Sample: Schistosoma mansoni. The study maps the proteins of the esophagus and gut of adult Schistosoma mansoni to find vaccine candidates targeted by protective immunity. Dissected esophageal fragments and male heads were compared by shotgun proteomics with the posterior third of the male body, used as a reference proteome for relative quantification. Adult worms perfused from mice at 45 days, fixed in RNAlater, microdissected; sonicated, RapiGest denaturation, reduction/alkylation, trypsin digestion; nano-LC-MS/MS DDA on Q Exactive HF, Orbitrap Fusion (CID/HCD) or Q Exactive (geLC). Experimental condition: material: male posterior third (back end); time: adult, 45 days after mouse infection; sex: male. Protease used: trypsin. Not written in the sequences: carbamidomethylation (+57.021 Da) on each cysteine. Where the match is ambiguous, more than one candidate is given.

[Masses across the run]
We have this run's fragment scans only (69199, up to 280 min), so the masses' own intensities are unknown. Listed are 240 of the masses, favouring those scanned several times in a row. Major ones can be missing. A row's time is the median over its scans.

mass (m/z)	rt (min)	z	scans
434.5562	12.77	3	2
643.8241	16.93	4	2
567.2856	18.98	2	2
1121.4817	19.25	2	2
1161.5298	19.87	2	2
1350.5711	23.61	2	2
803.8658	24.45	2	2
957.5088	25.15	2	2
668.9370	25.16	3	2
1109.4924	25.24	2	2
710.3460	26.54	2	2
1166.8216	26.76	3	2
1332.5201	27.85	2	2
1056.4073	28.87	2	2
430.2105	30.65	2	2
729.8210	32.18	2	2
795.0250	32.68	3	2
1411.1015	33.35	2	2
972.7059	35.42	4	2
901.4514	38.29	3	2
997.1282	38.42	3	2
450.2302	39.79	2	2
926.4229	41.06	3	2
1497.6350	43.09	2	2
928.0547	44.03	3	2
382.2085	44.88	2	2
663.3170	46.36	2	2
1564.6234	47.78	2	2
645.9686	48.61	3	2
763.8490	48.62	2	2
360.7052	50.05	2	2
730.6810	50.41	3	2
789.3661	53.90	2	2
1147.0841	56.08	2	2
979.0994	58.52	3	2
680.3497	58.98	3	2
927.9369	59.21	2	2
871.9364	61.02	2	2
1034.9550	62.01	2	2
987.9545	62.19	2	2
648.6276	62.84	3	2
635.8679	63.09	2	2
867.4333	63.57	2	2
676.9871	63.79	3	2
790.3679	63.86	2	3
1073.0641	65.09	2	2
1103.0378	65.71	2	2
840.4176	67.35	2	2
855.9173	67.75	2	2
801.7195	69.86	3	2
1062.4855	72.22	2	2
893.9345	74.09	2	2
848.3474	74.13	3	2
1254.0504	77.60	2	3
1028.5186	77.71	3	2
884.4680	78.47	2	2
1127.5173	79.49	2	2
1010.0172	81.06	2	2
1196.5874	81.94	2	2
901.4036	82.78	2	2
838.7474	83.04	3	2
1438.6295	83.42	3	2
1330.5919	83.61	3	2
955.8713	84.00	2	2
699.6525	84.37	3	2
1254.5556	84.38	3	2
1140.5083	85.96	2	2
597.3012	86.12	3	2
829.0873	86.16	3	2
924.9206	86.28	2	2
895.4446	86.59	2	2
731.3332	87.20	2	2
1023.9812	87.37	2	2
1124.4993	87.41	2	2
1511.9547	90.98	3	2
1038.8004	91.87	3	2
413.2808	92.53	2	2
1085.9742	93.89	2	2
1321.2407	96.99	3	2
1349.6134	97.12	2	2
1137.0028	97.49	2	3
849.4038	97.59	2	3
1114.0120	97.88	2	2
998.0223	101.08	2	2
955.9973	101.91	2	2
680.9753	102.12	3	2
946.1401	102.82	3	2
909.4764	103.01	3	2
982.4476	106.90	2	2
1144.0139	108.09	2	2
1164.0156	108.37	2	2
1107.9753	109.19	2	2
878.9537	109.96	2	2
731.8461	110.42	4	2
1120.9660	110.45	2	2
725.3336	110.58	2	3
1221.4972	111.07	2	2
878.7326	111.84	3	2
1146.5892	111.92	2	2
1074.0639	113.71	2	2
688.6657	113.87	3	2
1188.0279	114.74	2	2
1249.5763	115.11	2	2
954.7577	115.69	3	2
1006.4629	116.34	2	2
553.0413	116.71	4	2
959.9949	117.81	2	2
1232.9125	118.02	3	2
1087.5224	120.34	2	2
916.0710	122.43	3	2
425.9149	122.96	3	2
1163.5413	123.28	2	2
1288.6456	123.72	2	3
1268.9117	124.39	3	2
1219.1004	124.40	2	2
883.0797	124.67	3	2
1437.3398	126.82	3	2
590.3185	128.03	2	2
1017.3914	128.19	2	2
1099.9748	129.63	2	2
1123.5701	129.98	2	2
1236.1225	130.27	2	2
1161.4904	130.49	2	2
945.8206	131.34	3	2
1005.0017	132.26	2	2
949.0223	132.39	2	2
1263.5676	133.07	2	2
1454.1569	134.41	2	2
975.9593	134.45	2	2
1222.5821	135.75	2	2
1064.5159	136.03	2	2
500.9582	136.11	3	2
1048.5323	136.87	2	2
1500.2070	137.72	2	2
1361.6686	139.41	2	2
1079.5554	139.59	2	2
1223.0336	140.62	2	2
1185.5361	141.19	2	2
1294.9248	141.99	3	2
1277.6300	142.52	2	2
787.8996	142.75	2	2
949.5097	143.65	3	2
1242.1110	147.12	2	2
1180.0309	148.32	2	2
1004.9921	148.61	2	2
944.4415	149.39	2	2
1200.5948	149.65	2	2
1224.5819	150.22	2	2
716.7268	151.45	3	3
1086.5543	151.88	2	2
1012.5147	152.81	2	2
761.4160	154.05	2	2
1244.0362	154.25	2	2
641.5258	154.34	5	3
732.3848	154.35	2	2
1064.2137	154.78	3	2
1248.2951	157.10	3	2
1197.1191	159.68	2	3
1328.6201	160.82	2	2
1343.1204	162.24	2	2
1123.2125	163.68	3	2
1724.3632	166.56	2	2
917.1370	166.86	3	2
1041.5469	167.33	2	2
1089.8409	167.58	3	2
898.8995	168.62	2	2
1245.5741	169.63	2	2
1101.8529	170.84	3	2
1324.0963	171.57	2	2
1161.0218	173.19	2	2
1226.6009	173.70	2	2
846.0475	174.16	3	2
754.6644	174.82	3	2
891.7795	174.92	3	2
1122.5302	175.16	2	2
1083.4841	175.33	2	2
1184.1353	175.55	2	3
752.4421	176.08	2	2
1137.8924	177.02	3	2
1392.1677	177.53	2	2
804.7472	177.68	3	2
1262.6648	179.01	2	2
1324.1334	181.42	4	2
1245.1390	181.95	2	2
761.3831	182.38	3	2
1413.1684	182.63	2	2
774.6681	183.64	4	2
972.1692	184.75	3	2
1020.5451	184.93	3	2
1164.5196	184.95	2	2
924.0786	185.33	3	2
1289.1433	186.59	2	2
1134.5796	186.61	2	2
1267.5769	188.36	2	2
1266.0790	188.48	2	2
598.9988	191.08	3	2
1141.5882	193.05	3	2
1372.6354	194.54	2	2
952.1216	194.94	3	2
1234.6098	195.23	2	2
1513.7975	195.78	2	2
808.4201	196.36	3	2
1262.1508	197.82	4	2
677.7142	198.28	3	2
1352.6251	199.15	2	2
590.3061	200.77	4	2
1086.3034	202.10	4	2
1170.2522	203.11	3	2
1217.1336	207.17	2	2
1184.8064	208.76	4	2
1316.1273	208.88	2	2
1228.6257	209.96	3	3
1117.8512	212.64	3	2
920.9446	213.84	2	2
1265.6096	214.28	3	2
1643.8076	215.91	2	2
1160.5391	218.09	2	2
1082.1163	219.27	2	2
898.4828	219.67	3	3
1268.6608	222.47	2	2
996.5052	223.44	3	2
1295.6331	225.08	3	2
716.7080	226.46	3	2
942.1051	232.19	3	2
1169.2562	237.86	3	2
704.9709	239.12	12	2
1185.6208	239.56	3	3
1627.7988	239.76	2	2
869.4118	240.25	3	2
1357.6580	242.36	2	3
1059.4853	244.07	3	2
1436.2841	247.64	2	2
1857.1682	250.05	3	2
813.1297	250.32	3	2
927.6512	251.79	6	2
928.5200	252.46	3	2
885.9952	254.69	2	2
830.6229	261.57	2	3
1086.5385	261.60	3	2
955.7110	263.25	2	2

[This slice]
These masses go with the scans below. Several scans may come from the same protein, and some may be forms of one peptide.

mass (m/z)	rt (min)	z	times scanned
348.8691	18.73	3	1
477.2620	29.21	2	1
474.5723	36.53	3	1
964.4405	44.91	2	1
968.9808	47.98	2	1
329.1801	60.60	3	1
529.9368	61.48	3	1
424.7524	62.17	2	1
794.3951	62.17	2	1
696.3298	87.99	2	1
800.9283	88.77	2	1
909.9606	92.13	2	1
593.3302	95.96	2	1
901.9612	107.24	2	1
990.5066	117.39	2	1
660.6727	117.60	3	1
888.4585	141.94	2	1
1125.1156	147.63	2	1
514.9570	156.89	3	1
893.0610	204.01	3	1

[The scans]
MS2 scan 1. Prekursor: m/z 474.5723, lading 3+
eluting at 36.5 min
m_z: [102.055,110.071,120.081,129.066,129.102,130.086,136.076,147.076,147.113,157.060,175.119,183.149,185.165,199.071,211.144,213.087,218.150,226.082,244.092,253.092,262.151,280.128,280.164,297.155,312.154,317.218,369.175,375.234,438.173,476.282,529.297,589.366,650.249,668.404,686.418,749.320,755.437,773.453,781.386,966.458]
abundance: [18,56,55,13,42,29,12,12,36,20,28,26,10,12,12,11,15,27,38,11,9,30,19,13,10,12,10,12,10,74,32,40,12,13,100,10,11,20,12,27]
Fragment assignments: {"102.055": "a1+", "110.071": "imm H", "129.102": "y1-H2O+", "130.086": "y1-NH3+", "147.113": "y1+", "218.150": "y2+", "226.082": "b2-H2O+", "244.092": "b2+", "312.154": "internal PDV", "317.218": "y3+", "438.173": "internal GQDH", "529.297": "y5+", "781.386": "y7+", "966.458": "y9+"}
ID: ENVLGQDHPDVAK
Reliability: almost certain, 99%

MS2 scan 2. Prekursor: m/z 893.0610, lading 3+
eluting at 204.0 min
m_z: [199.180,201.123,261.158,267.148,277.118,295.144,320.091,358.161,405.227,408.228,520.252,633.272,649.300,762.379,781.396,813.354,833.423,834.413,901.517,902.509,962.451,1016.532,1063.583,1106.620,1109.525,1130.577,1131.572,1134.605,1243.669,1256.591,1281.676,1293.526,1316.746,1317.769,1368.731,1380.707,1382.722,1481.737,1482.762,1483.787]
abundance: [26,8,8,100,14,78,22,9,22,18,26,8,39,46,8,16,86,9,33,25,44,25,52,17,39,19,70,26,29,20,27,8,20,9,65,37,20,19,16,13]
Fragment assignments: {"358.161": "internal IED", "405.227": "y3+", "520.252": "y4+", "649.300": "y5+", "762.379": "y6+", "962.451": "y8+", "1109.525": "y9+", "1256.591": "y10+"}
ID: YDDTNPEKEEAEFFEAIEDMVR
Reliability: highly likely, 90%

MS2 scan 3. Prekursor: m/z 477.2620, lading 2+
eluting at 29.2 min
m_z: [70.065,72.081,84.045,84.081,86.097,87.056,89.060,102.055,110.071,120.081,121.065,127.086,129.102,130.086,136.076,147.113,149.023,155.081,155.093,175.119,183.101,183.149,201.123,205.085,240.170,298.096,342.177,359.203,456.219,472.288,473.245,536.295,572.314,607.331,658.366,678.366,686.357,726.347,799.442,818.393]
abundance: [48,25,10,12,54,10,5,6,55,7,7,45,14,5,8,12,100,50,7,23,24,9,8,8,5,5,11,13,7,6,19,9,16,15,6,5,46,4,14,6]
Fragment assignments: {"70.065": "imm P", "72.081": "imm V", "86.097": "imm L/I", "87.056": "imm N", "127.086": "a2+", "155.081": "b2+", "175.119": "y1+", "240.170": "a3+", "342.177": "y3-NH3+", "359.203": "y3+", "456.219": "y4-NH3+", "473.245": "y4+", "572.314": "y5+", "686.357": "y6+", "799.442": "y7+"}
ID: GPINVNPSR
Reliability: almost certain, 99%

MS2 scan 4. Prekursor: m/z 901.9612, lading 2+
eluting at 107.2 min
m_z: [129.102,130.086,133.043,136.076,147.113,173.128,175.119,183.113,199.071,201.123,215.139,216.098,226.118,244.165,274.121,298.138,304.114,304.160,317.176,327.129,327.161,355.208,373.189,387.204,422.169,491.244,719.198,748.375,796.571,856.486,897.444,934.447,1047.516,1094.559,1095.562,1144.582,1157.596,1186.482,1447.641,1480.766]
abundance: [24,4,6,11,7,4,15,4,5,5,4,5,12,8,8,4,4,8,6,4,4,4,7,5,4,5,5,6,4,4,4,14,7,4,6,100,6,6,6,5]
Fragment assignments: {"173.128": "a2+", "175.119": "y1+", "183.113": "b2-H2O+", "201.123": "b2+", "216.098": "internal TN", "298.138": "b3-H2O+", "304.114": "internal SDT", "304.160": "y2+", "748.375": "y6+", "934.447": "y7+", "1047.516": "y8+", "1144.582": "y9+"}
ID: ISDTNKPIWMLAEER
Reliability: almost certain, 99%

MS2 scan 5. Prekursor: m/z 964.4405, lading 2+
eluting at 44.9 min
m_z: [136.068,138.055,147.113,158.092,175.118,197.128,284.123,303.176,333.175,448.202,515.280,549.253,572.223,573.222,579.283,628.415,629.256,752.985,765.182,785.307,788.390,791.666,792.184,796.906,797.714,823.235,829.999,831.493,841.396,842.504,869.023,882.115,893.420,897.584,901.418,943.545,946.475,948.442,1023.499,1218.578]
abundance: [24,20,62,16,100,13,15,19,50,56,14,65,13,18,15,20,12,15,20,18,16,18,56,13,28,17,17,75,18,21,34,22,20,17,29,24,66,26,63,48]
Fragment assignments: {"147.113": "y1+", "333.175": "y3+", "448.202": "y4+", "549.253": "y5+", "893.420": "y9+", "1218.578": "y12+"}
ID: KYDSSEPVESSGLTDGEK
Reliability: highly likely, 90%

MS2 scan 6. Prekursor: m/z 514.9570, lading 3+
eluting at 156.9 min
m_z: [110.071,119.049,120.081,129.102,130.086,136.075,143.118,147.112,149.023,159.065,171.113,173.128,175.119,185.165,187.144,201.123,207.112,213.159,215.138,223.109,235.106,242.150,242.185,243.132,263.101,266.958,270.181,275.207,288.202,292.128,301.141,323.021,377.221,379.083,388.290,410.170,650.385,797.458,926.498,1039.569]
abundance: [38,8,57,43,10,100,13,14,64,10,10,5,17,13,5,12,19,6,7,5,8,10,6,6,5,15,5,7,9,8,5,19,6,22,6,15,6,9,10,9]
Fragment assignments: {"120.081": "imm F", "129.102": "y1-H2O+", "130.086": "y1-NH3+", "136.075": "imm Y", "143.118": "internal GL-CO", "147.112": "y1+", "171.113": "internal GL", "185.165": "internal LV-CO", "207.112": "a2+", "213.159": "internal LV", "215.138": "internal IE-CO", "235.106": "b2+", "242.150": "internal AGL", "242.185": "internal LK", "243.132": "internal IE", "263.101": "internal FD", "270.181": "internal GLV", "275.207": "y2+", "292.128": "b3+", "388.290": "y3+", "410.170": "internal FFD", "650.385": "y5+", "797.458": "y6+", "926.498": "y7+", "1039.569": "y8+"}
ID: YAGLVIEFFDLKK
Reliability: almost certain, 99%

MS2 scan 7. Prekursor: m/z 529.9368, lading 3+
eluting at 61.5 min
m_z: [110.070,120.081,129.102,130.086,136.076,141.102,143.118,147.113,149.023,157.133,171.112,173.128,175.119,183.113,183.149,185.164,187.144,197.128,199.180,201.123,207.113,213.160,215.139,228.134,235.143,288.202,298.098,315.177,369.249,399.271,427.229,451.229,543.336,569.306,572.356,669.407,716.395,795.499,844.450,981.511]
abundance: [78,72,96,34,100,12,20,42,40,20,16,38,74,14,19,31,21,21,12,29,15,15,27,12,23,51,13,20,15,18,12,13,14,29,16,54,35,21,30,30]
Fragment assignments: {"110.070": "imm H", "136.076": "imm Y", "157.133": "a2+", "175.119": "y1+", "288.202": "y2+", "716.395": "y6+", "844.450": "y7+", "981.511": "y8+"}
ID: LAYVCHQAVEEIR
Reliability: highly likely, 90%

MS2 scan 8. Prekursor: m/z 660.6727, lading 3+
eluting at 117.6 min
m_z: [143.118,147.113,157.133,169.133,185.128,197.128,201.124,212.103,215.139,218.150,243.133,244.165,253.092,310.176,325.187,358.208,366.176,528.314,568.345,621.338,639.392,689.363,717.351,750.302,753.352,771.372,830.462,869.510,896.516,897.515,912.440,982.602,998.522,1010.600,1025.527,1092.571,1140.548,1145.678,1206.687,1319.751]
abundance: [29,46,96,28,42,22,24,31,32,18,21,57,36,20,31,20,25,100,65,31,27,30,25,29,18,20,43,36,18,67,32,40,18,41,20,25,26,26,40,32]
Fragment assignments: {"147.113": "y1+", "157.133": "a2+", "185.128": "b2+", "201.124": "y2-NH3+", "218.150": "y2+", "366.176": "internal IHD", "528.314": "y5+", "912.440": "y9+", "1025.527": "y10+", "1140.548": "y11+"}
ID: ALEIYIHDLGPDDPNVAK
Reliability: highly likely, 90%

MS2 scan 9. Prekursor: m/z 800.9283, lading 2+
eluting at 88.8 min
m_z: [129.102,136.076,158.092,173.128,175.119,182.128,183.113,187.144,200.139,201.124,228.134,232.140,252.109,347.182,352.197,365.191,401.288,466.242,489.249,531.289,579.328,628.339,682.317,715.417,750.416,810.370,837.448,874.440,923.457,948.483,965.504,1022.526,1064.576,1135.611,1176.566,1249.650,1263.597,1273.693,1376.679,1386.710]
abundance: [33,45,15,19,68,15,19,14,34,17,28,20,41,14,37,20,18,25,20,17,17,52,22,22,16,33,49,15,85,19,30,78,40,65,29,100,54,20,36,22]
Fragment assignments: {"136.076": "imm Y", "158.092": "y1-NH3+", "175.119": "y1+", "187.144": "a2+", "200.139": "internal NL-CO", "228.134": "internal NL", "232.140": "y2+", "252.109": "internal HN", "352.197": "b3+", "365.191": "internal LHN", "466.242": "b4+", "579.328": "b5+", "682.317": "y6+", "810.370": "y7+", "923.457": "y8+", "1022.526": "y9+", "1064.576": "b9-H2O+", "1135.611": "y10+", "1249.650": "y11+", "1386.710": "y12+"}
ID: TLHNLVIQYASEGR
Reliability: almost certain, 99%

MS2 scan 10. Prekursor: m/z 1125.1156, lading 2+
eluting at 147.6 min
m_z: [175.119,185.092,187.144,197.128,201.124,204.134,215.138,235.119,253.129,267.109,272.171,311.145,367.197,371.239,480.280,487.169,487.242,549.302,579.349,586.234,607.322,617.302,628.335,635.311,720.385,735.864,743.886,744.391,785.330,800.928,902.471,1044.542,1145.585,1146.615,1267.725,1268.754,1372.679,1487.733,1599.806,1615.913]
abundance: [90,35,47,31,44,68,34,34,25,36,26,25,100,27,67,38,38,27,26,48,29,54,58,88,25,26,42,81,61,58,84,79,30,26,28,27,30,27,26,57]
Fragment assignments: {"187.144": "a2+", "197.128": "b2-H2O+", "204.134": "y2+", "215.138": "b2+", "235.119": "internal HP", "267.109": "internal EH", "367.197": "y3+", "480.280": "y4+", "579.349": "y5+", "607.322": "a6+", "617.302": "b6-H2O+", "635.311": "b6+", "743.886": "b15++", "902.471": "b9+", "1044.542": "b11+", "1145.585": "b12+"}
ID: TLGPEHPAVAATLNNLAVLYGK
Reliability: highly likely, 90%

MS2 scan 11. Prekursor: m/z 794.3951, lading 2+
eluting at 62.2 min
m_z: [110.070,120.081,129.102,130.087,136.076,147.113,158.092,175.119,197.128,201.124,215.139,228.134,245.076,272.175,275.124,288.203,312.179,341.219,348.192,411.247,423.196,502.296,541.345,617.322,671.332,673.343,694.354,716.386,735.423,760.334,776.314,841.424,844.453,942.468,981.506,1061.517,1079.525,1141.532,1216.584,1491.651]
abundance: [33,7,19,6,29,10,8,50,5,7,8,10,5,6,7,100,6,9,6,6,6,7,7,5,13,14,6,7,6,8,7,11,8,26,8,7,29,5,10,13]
The same neutral mass as scan 7, in a different charge state. Recurring here: that scan's y1+, y2+, y6+, y7+ and y8+.
Fragment assignments: {"110.070": "imm H", "136.076": "imm Y", "158.092": "y1-NH3+", "175.119": "y1+", "288.203": "y2+", "348.192": "b3+", "716.386": "y6+", "844.453": "y7+", "981.506": "y8+", "1141.532": "y9+"}
ID: LAYVCHQAVEEIR
Reliability: highly likely, 90%

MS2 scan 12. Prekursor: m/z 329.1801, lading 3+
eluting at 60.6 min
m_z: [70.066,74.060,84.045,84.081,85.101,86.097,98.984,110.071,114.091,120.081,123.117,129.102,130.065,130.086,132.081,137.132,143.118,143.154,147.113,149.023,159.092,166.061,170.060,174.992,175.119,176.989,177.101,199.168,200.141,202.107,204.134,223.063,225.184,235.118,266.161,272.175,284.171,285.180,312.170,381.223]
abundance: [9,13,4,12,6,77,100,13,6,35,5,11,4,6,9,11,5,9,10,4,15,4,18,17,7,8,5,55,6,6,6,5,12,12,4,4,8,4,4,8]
Fragment assignments: {"70.066": "imm P", "74.060": "y1++", "84.081": "imm K-NH3", "86.097": "imm L/I", "110.071": "imm H", "120.081": "imm F", "129.102": "y1-H2O+", "130.086": "y1-NH3+", "147.113": "y1+", "159.092": "imm W", "266.161": "y2-H2O+", "272.175": "a2+", "284.171": "y2+", "381.223": "y3+"}
ID: WLGFTPHK
Reliability: highly likely, 90%

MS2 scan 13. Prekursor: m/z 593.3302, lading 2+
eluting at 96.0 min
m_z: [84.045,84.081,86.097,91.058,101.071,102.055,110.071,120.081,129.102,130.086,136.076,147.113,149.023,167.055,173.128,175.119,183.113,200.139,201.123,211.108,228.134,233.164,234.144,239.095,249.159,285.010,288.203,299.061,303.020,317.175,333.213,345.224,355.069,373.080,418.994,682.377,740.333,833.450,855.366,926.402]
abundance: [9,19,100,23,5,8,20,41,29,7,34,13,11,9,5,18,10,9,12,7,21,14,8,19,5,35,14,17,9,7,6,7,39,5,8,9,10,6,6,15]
Fragment assignments: {"84.081": "imm K-NH3", "86.097": "imm L/I", "129.102": "y1-H2O+", "130.086": "y1-NH3+", "136.076": "imm Y", "147.113": "y1+", "200.139": "a2+", "211.108": "b2-NH3+", "228.134": "b2+", "234.144": "y2+", "333.213": "y3+", "682.377": "y6+"}
ID: LNLYYSVVSK
Reliability: almost certain, 99%

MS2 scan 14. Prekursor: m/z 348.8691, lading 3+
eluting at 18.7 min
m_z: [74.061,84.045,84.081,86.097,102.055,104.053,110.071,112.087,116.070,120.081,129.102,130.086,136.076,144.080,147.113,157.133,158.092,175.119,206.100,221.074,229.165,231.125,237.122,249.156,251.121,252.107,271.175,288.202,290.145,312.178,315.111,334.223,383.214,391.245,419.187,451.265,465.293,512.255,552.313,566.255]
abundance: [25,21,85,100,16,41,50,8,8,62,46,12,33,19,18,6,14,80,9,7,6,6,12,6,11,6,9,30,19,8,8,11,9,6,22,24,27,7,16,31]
Fragment assignments: {"74.061": "imm T", "84.081": "imm K-NH3", "86.097": "imm L/I", "110.071": "imm H", "112.087": "imm R-NH3", "136.076": "imm Y", "158.092": "y1-NH3+", "175.119": "y1+", "271.175": "y2-NH3+", "288.202": "y2+", "451.265": "y3+", "552.313": "y4+"}
ID: KHGGITYLR
Reliability: almost certain, 99%

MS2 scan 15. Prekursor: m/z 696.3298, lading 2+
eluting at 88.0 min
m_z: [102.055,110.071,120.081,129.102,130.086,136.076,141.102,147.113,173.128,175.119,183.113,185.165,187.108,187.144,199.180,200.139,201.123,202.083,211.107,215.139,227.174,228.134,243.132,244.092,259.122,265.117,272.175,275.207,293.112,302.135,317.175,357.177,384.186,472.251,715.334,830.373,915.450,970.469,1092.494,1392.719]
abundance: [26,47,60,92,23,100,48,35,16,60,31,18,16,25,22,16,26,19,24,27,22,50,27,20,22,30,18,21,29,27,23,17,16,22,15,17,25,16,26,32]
Fragment assignments: {"102.055": "imm E", "136.076": "imm Y", "175.119": "y1+", "265.117": "a2+", "293.112": "b2+"}
ID: YEEVELYYQR
Reliability: about even, 50%
Other contenders: TNNNNNGHHNKK [less likely, 10%]
More than one sequence is compatible with the scan.

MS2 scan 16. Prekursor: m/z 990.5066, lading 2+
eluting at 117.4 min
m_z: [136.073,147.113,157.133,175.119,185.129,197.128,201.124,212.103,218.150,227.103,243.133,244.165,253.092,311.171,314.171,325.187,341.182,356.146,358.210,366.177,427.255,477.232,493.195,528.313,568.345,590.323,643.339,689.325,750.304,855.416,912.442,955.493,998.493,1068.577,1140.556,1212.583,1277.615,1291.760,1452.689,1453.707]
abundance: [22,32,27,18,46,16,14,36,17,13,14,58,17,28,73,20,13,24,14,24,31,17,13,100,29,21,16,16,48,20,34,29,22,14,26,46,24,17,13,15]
The same neutral mass as scan 8, at another charge and at about the same time. Recurring here: that scan's b2+, y1+, y2+, y5+, y9+ and y11+.
Fragment assignments: {"136.073": "imm Y", "147.113": "y1+", "157.133": "a2+", "185.129": "b2+", "201.124": "y2-NH3+", "212.103": "internal PN", "218.150": "y2+", "243.133": "internal LE", "253.092": "internal HD", "311.171": "internal PNV", "314.171": "b3+", "366.177": "internal IHD", "427.255": "b4+", "528.313": "y5+", "590.323": "b5+", "643.339": "y6+", "855.416": "y8+", "912.442": "y9+", "955.493": "b8+", "1068.577": "b9+", "1140.556": "y11+", "1277.615": "y12+", "1452.689": "b13+"}
ID: ALEIYIHDLGPDDPNVAK
Reliability: almost certain, 99%

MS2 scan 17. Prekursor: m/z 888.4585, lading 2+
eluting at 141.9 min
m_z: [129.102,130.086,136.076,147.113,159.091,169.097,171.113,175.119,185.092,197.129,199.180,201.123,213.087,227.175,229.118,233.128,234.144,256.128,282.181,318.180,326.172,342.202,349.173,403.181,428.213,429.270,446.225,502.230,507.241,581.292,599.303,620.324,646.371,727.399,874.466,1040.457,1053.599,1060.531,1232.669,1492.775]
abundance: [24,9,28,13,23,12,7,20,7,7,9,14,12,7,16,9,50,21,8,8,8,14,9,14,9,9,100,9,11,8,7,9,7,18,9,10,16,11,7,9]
Fragment assignments: {"129.102": "y1-H2O+", "130.086": "y1-NH3+", "147.113": "y1+", "169.097": "internal PA", "171.113": "internal VA", "185.092": "internal PD-CO", "201.123": "internal TV", "213.087": "internal PD", "229.118": "internal VE", "234.144": "y2+", "256.128": "b3-H2O+", "282.181": "internal PAI", "326.172": "internal IPD", "342.202": "internal VEL", "349.173": "y3+", "403.181": "b4+", "428.213": "y4-H2O+", "446.225": "y4+", "581.292": "internal PAIPDS", "599.303": "b6-H2O+", "727.399": "y7+", "874.466": "y8+", "1060.531": "y10+"}
ID: SSVELTVADFPAIPDSK
Reliability: almost certain, 99%

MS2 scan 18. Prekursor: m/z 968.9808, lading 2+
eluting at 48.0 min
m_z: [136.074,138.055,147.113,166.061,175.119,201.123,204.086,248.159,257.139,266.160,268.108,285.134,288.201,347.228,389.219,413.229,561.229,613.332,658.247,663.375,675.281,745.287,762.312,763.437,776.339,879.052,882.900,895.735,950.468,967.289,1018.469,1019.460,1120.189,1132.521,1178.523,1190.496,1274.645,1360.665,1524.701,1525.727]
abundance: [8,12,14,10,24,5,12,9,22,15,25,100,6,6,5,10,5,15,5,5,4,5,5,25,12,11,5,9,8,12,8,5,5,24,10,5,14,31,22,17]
Fragment assignments: {"136.074": "imm Y", "147.113": "y1+", "248.159": "y2+", "257.139": "a2+", "285.134": "b2+", "347.228": "y3+", "413.229": "b3+", "561.229": "internal PGENY", "763.437": "y7+"}
ID: FHKPGENYNSPGYVVTK
Reliability: highly likely, 90%

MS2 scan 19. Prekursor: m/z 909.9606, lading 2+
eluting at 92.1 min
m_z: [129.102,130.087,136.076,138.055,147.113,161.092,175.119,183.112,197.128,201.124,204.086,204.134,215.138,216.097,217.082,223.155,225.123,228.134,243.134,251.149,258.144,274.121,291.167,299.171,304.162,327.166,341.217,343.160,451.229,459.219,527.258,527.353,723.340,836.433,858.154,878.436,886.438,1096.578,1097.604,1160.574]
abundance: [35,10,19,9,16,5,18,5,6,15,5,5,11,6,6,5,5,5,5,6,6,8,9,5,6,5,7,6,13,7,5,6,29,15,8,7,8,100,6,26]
Compared with scan 4, the neutral mass is about 16.00 Da heavier. The peaks in common include that scan's b2+, y1+ and y2+. Moved by the same mass: that scan's y9+ to 1160.574.
Fragment assignments: {"175.119": "y1+", "183.112": "b2-H2O+", "201.124": "b2+", "304.162": "y2+", "886.438": "y7-CH4SO+", "1096.578": "y9-CH4SO+", "1160.574": "y9+"}
ID: ISDTNKPIWM[+15.9949]LAEER
Reliability: highly likely, 90%

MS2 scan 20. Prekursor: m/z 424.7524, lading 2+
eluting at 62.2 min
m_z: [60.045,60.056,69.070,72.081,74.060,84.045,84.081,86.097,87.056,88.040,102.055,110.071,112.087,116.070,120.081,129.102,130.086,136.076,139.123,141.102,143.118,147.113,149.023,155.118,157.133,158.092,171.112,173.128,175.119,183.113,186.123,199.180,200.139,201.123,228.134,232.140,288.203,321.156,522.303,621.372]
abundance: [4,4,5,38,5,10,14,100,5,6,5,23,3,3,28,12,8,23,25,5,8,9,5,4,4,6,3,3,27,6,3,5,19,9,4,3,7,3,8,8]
Fragment assignments: {"72.081": "imm V", "86.097": "imm L/I", "87.056": "a1+", "112.087": "imm R-NH3", "136.076": "imm Y", "143.118": "internal VA-CO", "158.092": "y1-NH3+", "171.112": "internal VA", "175.119": "y1+", "200.139": "a2+", "228.134": "b2+", "321.156": "y2-NH3+", "522.303": "y4+", "621.372": "y5+"}
ID: NLVALYR
Reliability: highly likely, 85%

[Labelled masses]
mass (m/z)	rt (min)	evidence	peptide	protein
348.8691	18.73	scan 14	KHGGITYLR	glutamine--tRNA ligase (A0A5K4FFE7)
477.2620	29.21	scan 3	GPINVNPSR	Kinesin light chain (A0A3Q0KB93)
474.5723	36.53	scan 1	ENVLGQDHPDVAK	Kinesin light chain (A0A3Q0KB93)
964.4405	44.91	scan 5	KYDSSEPVESSGLTDGEK	Kinesin light chain (A0A3Q0KB93)
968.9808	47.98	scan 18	FHKPGENYNSPGYVVTK	glutamine--tRNA ligase (A0A5K4FFE7)
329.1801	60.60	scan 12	WLGFTPHK	glutamine--tRNA ligase (A0A5K4FFE7)
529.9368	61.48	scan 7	LAYVCHQAVEEIR	glutamine--tRNA ligase (A0A5K4FFE7)
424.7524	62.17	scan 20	NLVALYR	Kinesin light chain (A0A3Q0KB93)
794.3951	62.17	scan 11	LAYVCHQAVEEIR	glutamine--tRNA ligase (A0A5K4FFE7)
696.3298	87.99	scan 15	YEEVELYYQR (only a guess)	Kinesin light chain (A0A3Q0KB93), if the peptide is right
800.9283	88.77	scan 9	TLHNLVIQYASEGR	Kinesin light chain (A0A3Q0KB93)
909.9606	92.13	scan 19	ISDTNKPIWM[+15.9949]LAEER	Kinesin light chain (A0A3Q0KB93)
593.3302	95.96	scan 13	LNLYYSVVSK	glutamine--tRNA ligase (A0A5K4FFE7)
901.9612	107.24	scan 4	ISDTNKPIWMLAEER	Kinesin light chain (A0A3Q0KB93)
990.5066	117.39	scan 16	ALEIYIHDLGPDDPNVAK	Kinesin light chain (A0A3Q0KB93)
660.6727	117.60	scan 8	ALEIYIHDLGPDDPNVAK	Kinesin light chain (A0A3Q0KB93)
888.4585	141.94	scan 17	SSVELTVADFPAIPDSK	glutamine--tRNA ligase (A0A5K4FFE7)
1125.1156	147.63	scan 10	TLGPEHPAVAATLNNLAVLYGK	Kinesin light chain (A0A3Q0KB93)
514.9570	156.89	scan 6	YAGLVIEFFDLKK	glutamine--tRNA ligase (A0A5K4FFE7)
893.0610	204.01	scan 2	YDDTNPEKEEAEFFEAIEDMVR	glutamine--tRNA ligase (A0A5K4FFE7)

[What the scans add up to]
- Scans 1, 3, 4, 5, 8, 9, 10, 16, 19 and 20: 8 peptides of Kinesin light chain (A0A3Q0KB93). These scans cover residues 152-169, 216-229, 289-310, 329-341, 366-383, 420-434, 471-477 and 507-515 of its 517 residues. Scan 15 may belong here too.
- Scans 2, 6, 7, 11, 12, 13, 14, 17 and 18: 8 peptides of glutamine--tRNA ligase (A0A5K4FFE7). These scans cover residues 16-32, 78-116, 139-151, 272-281, 375-391 and 429-441 of its 562 residues.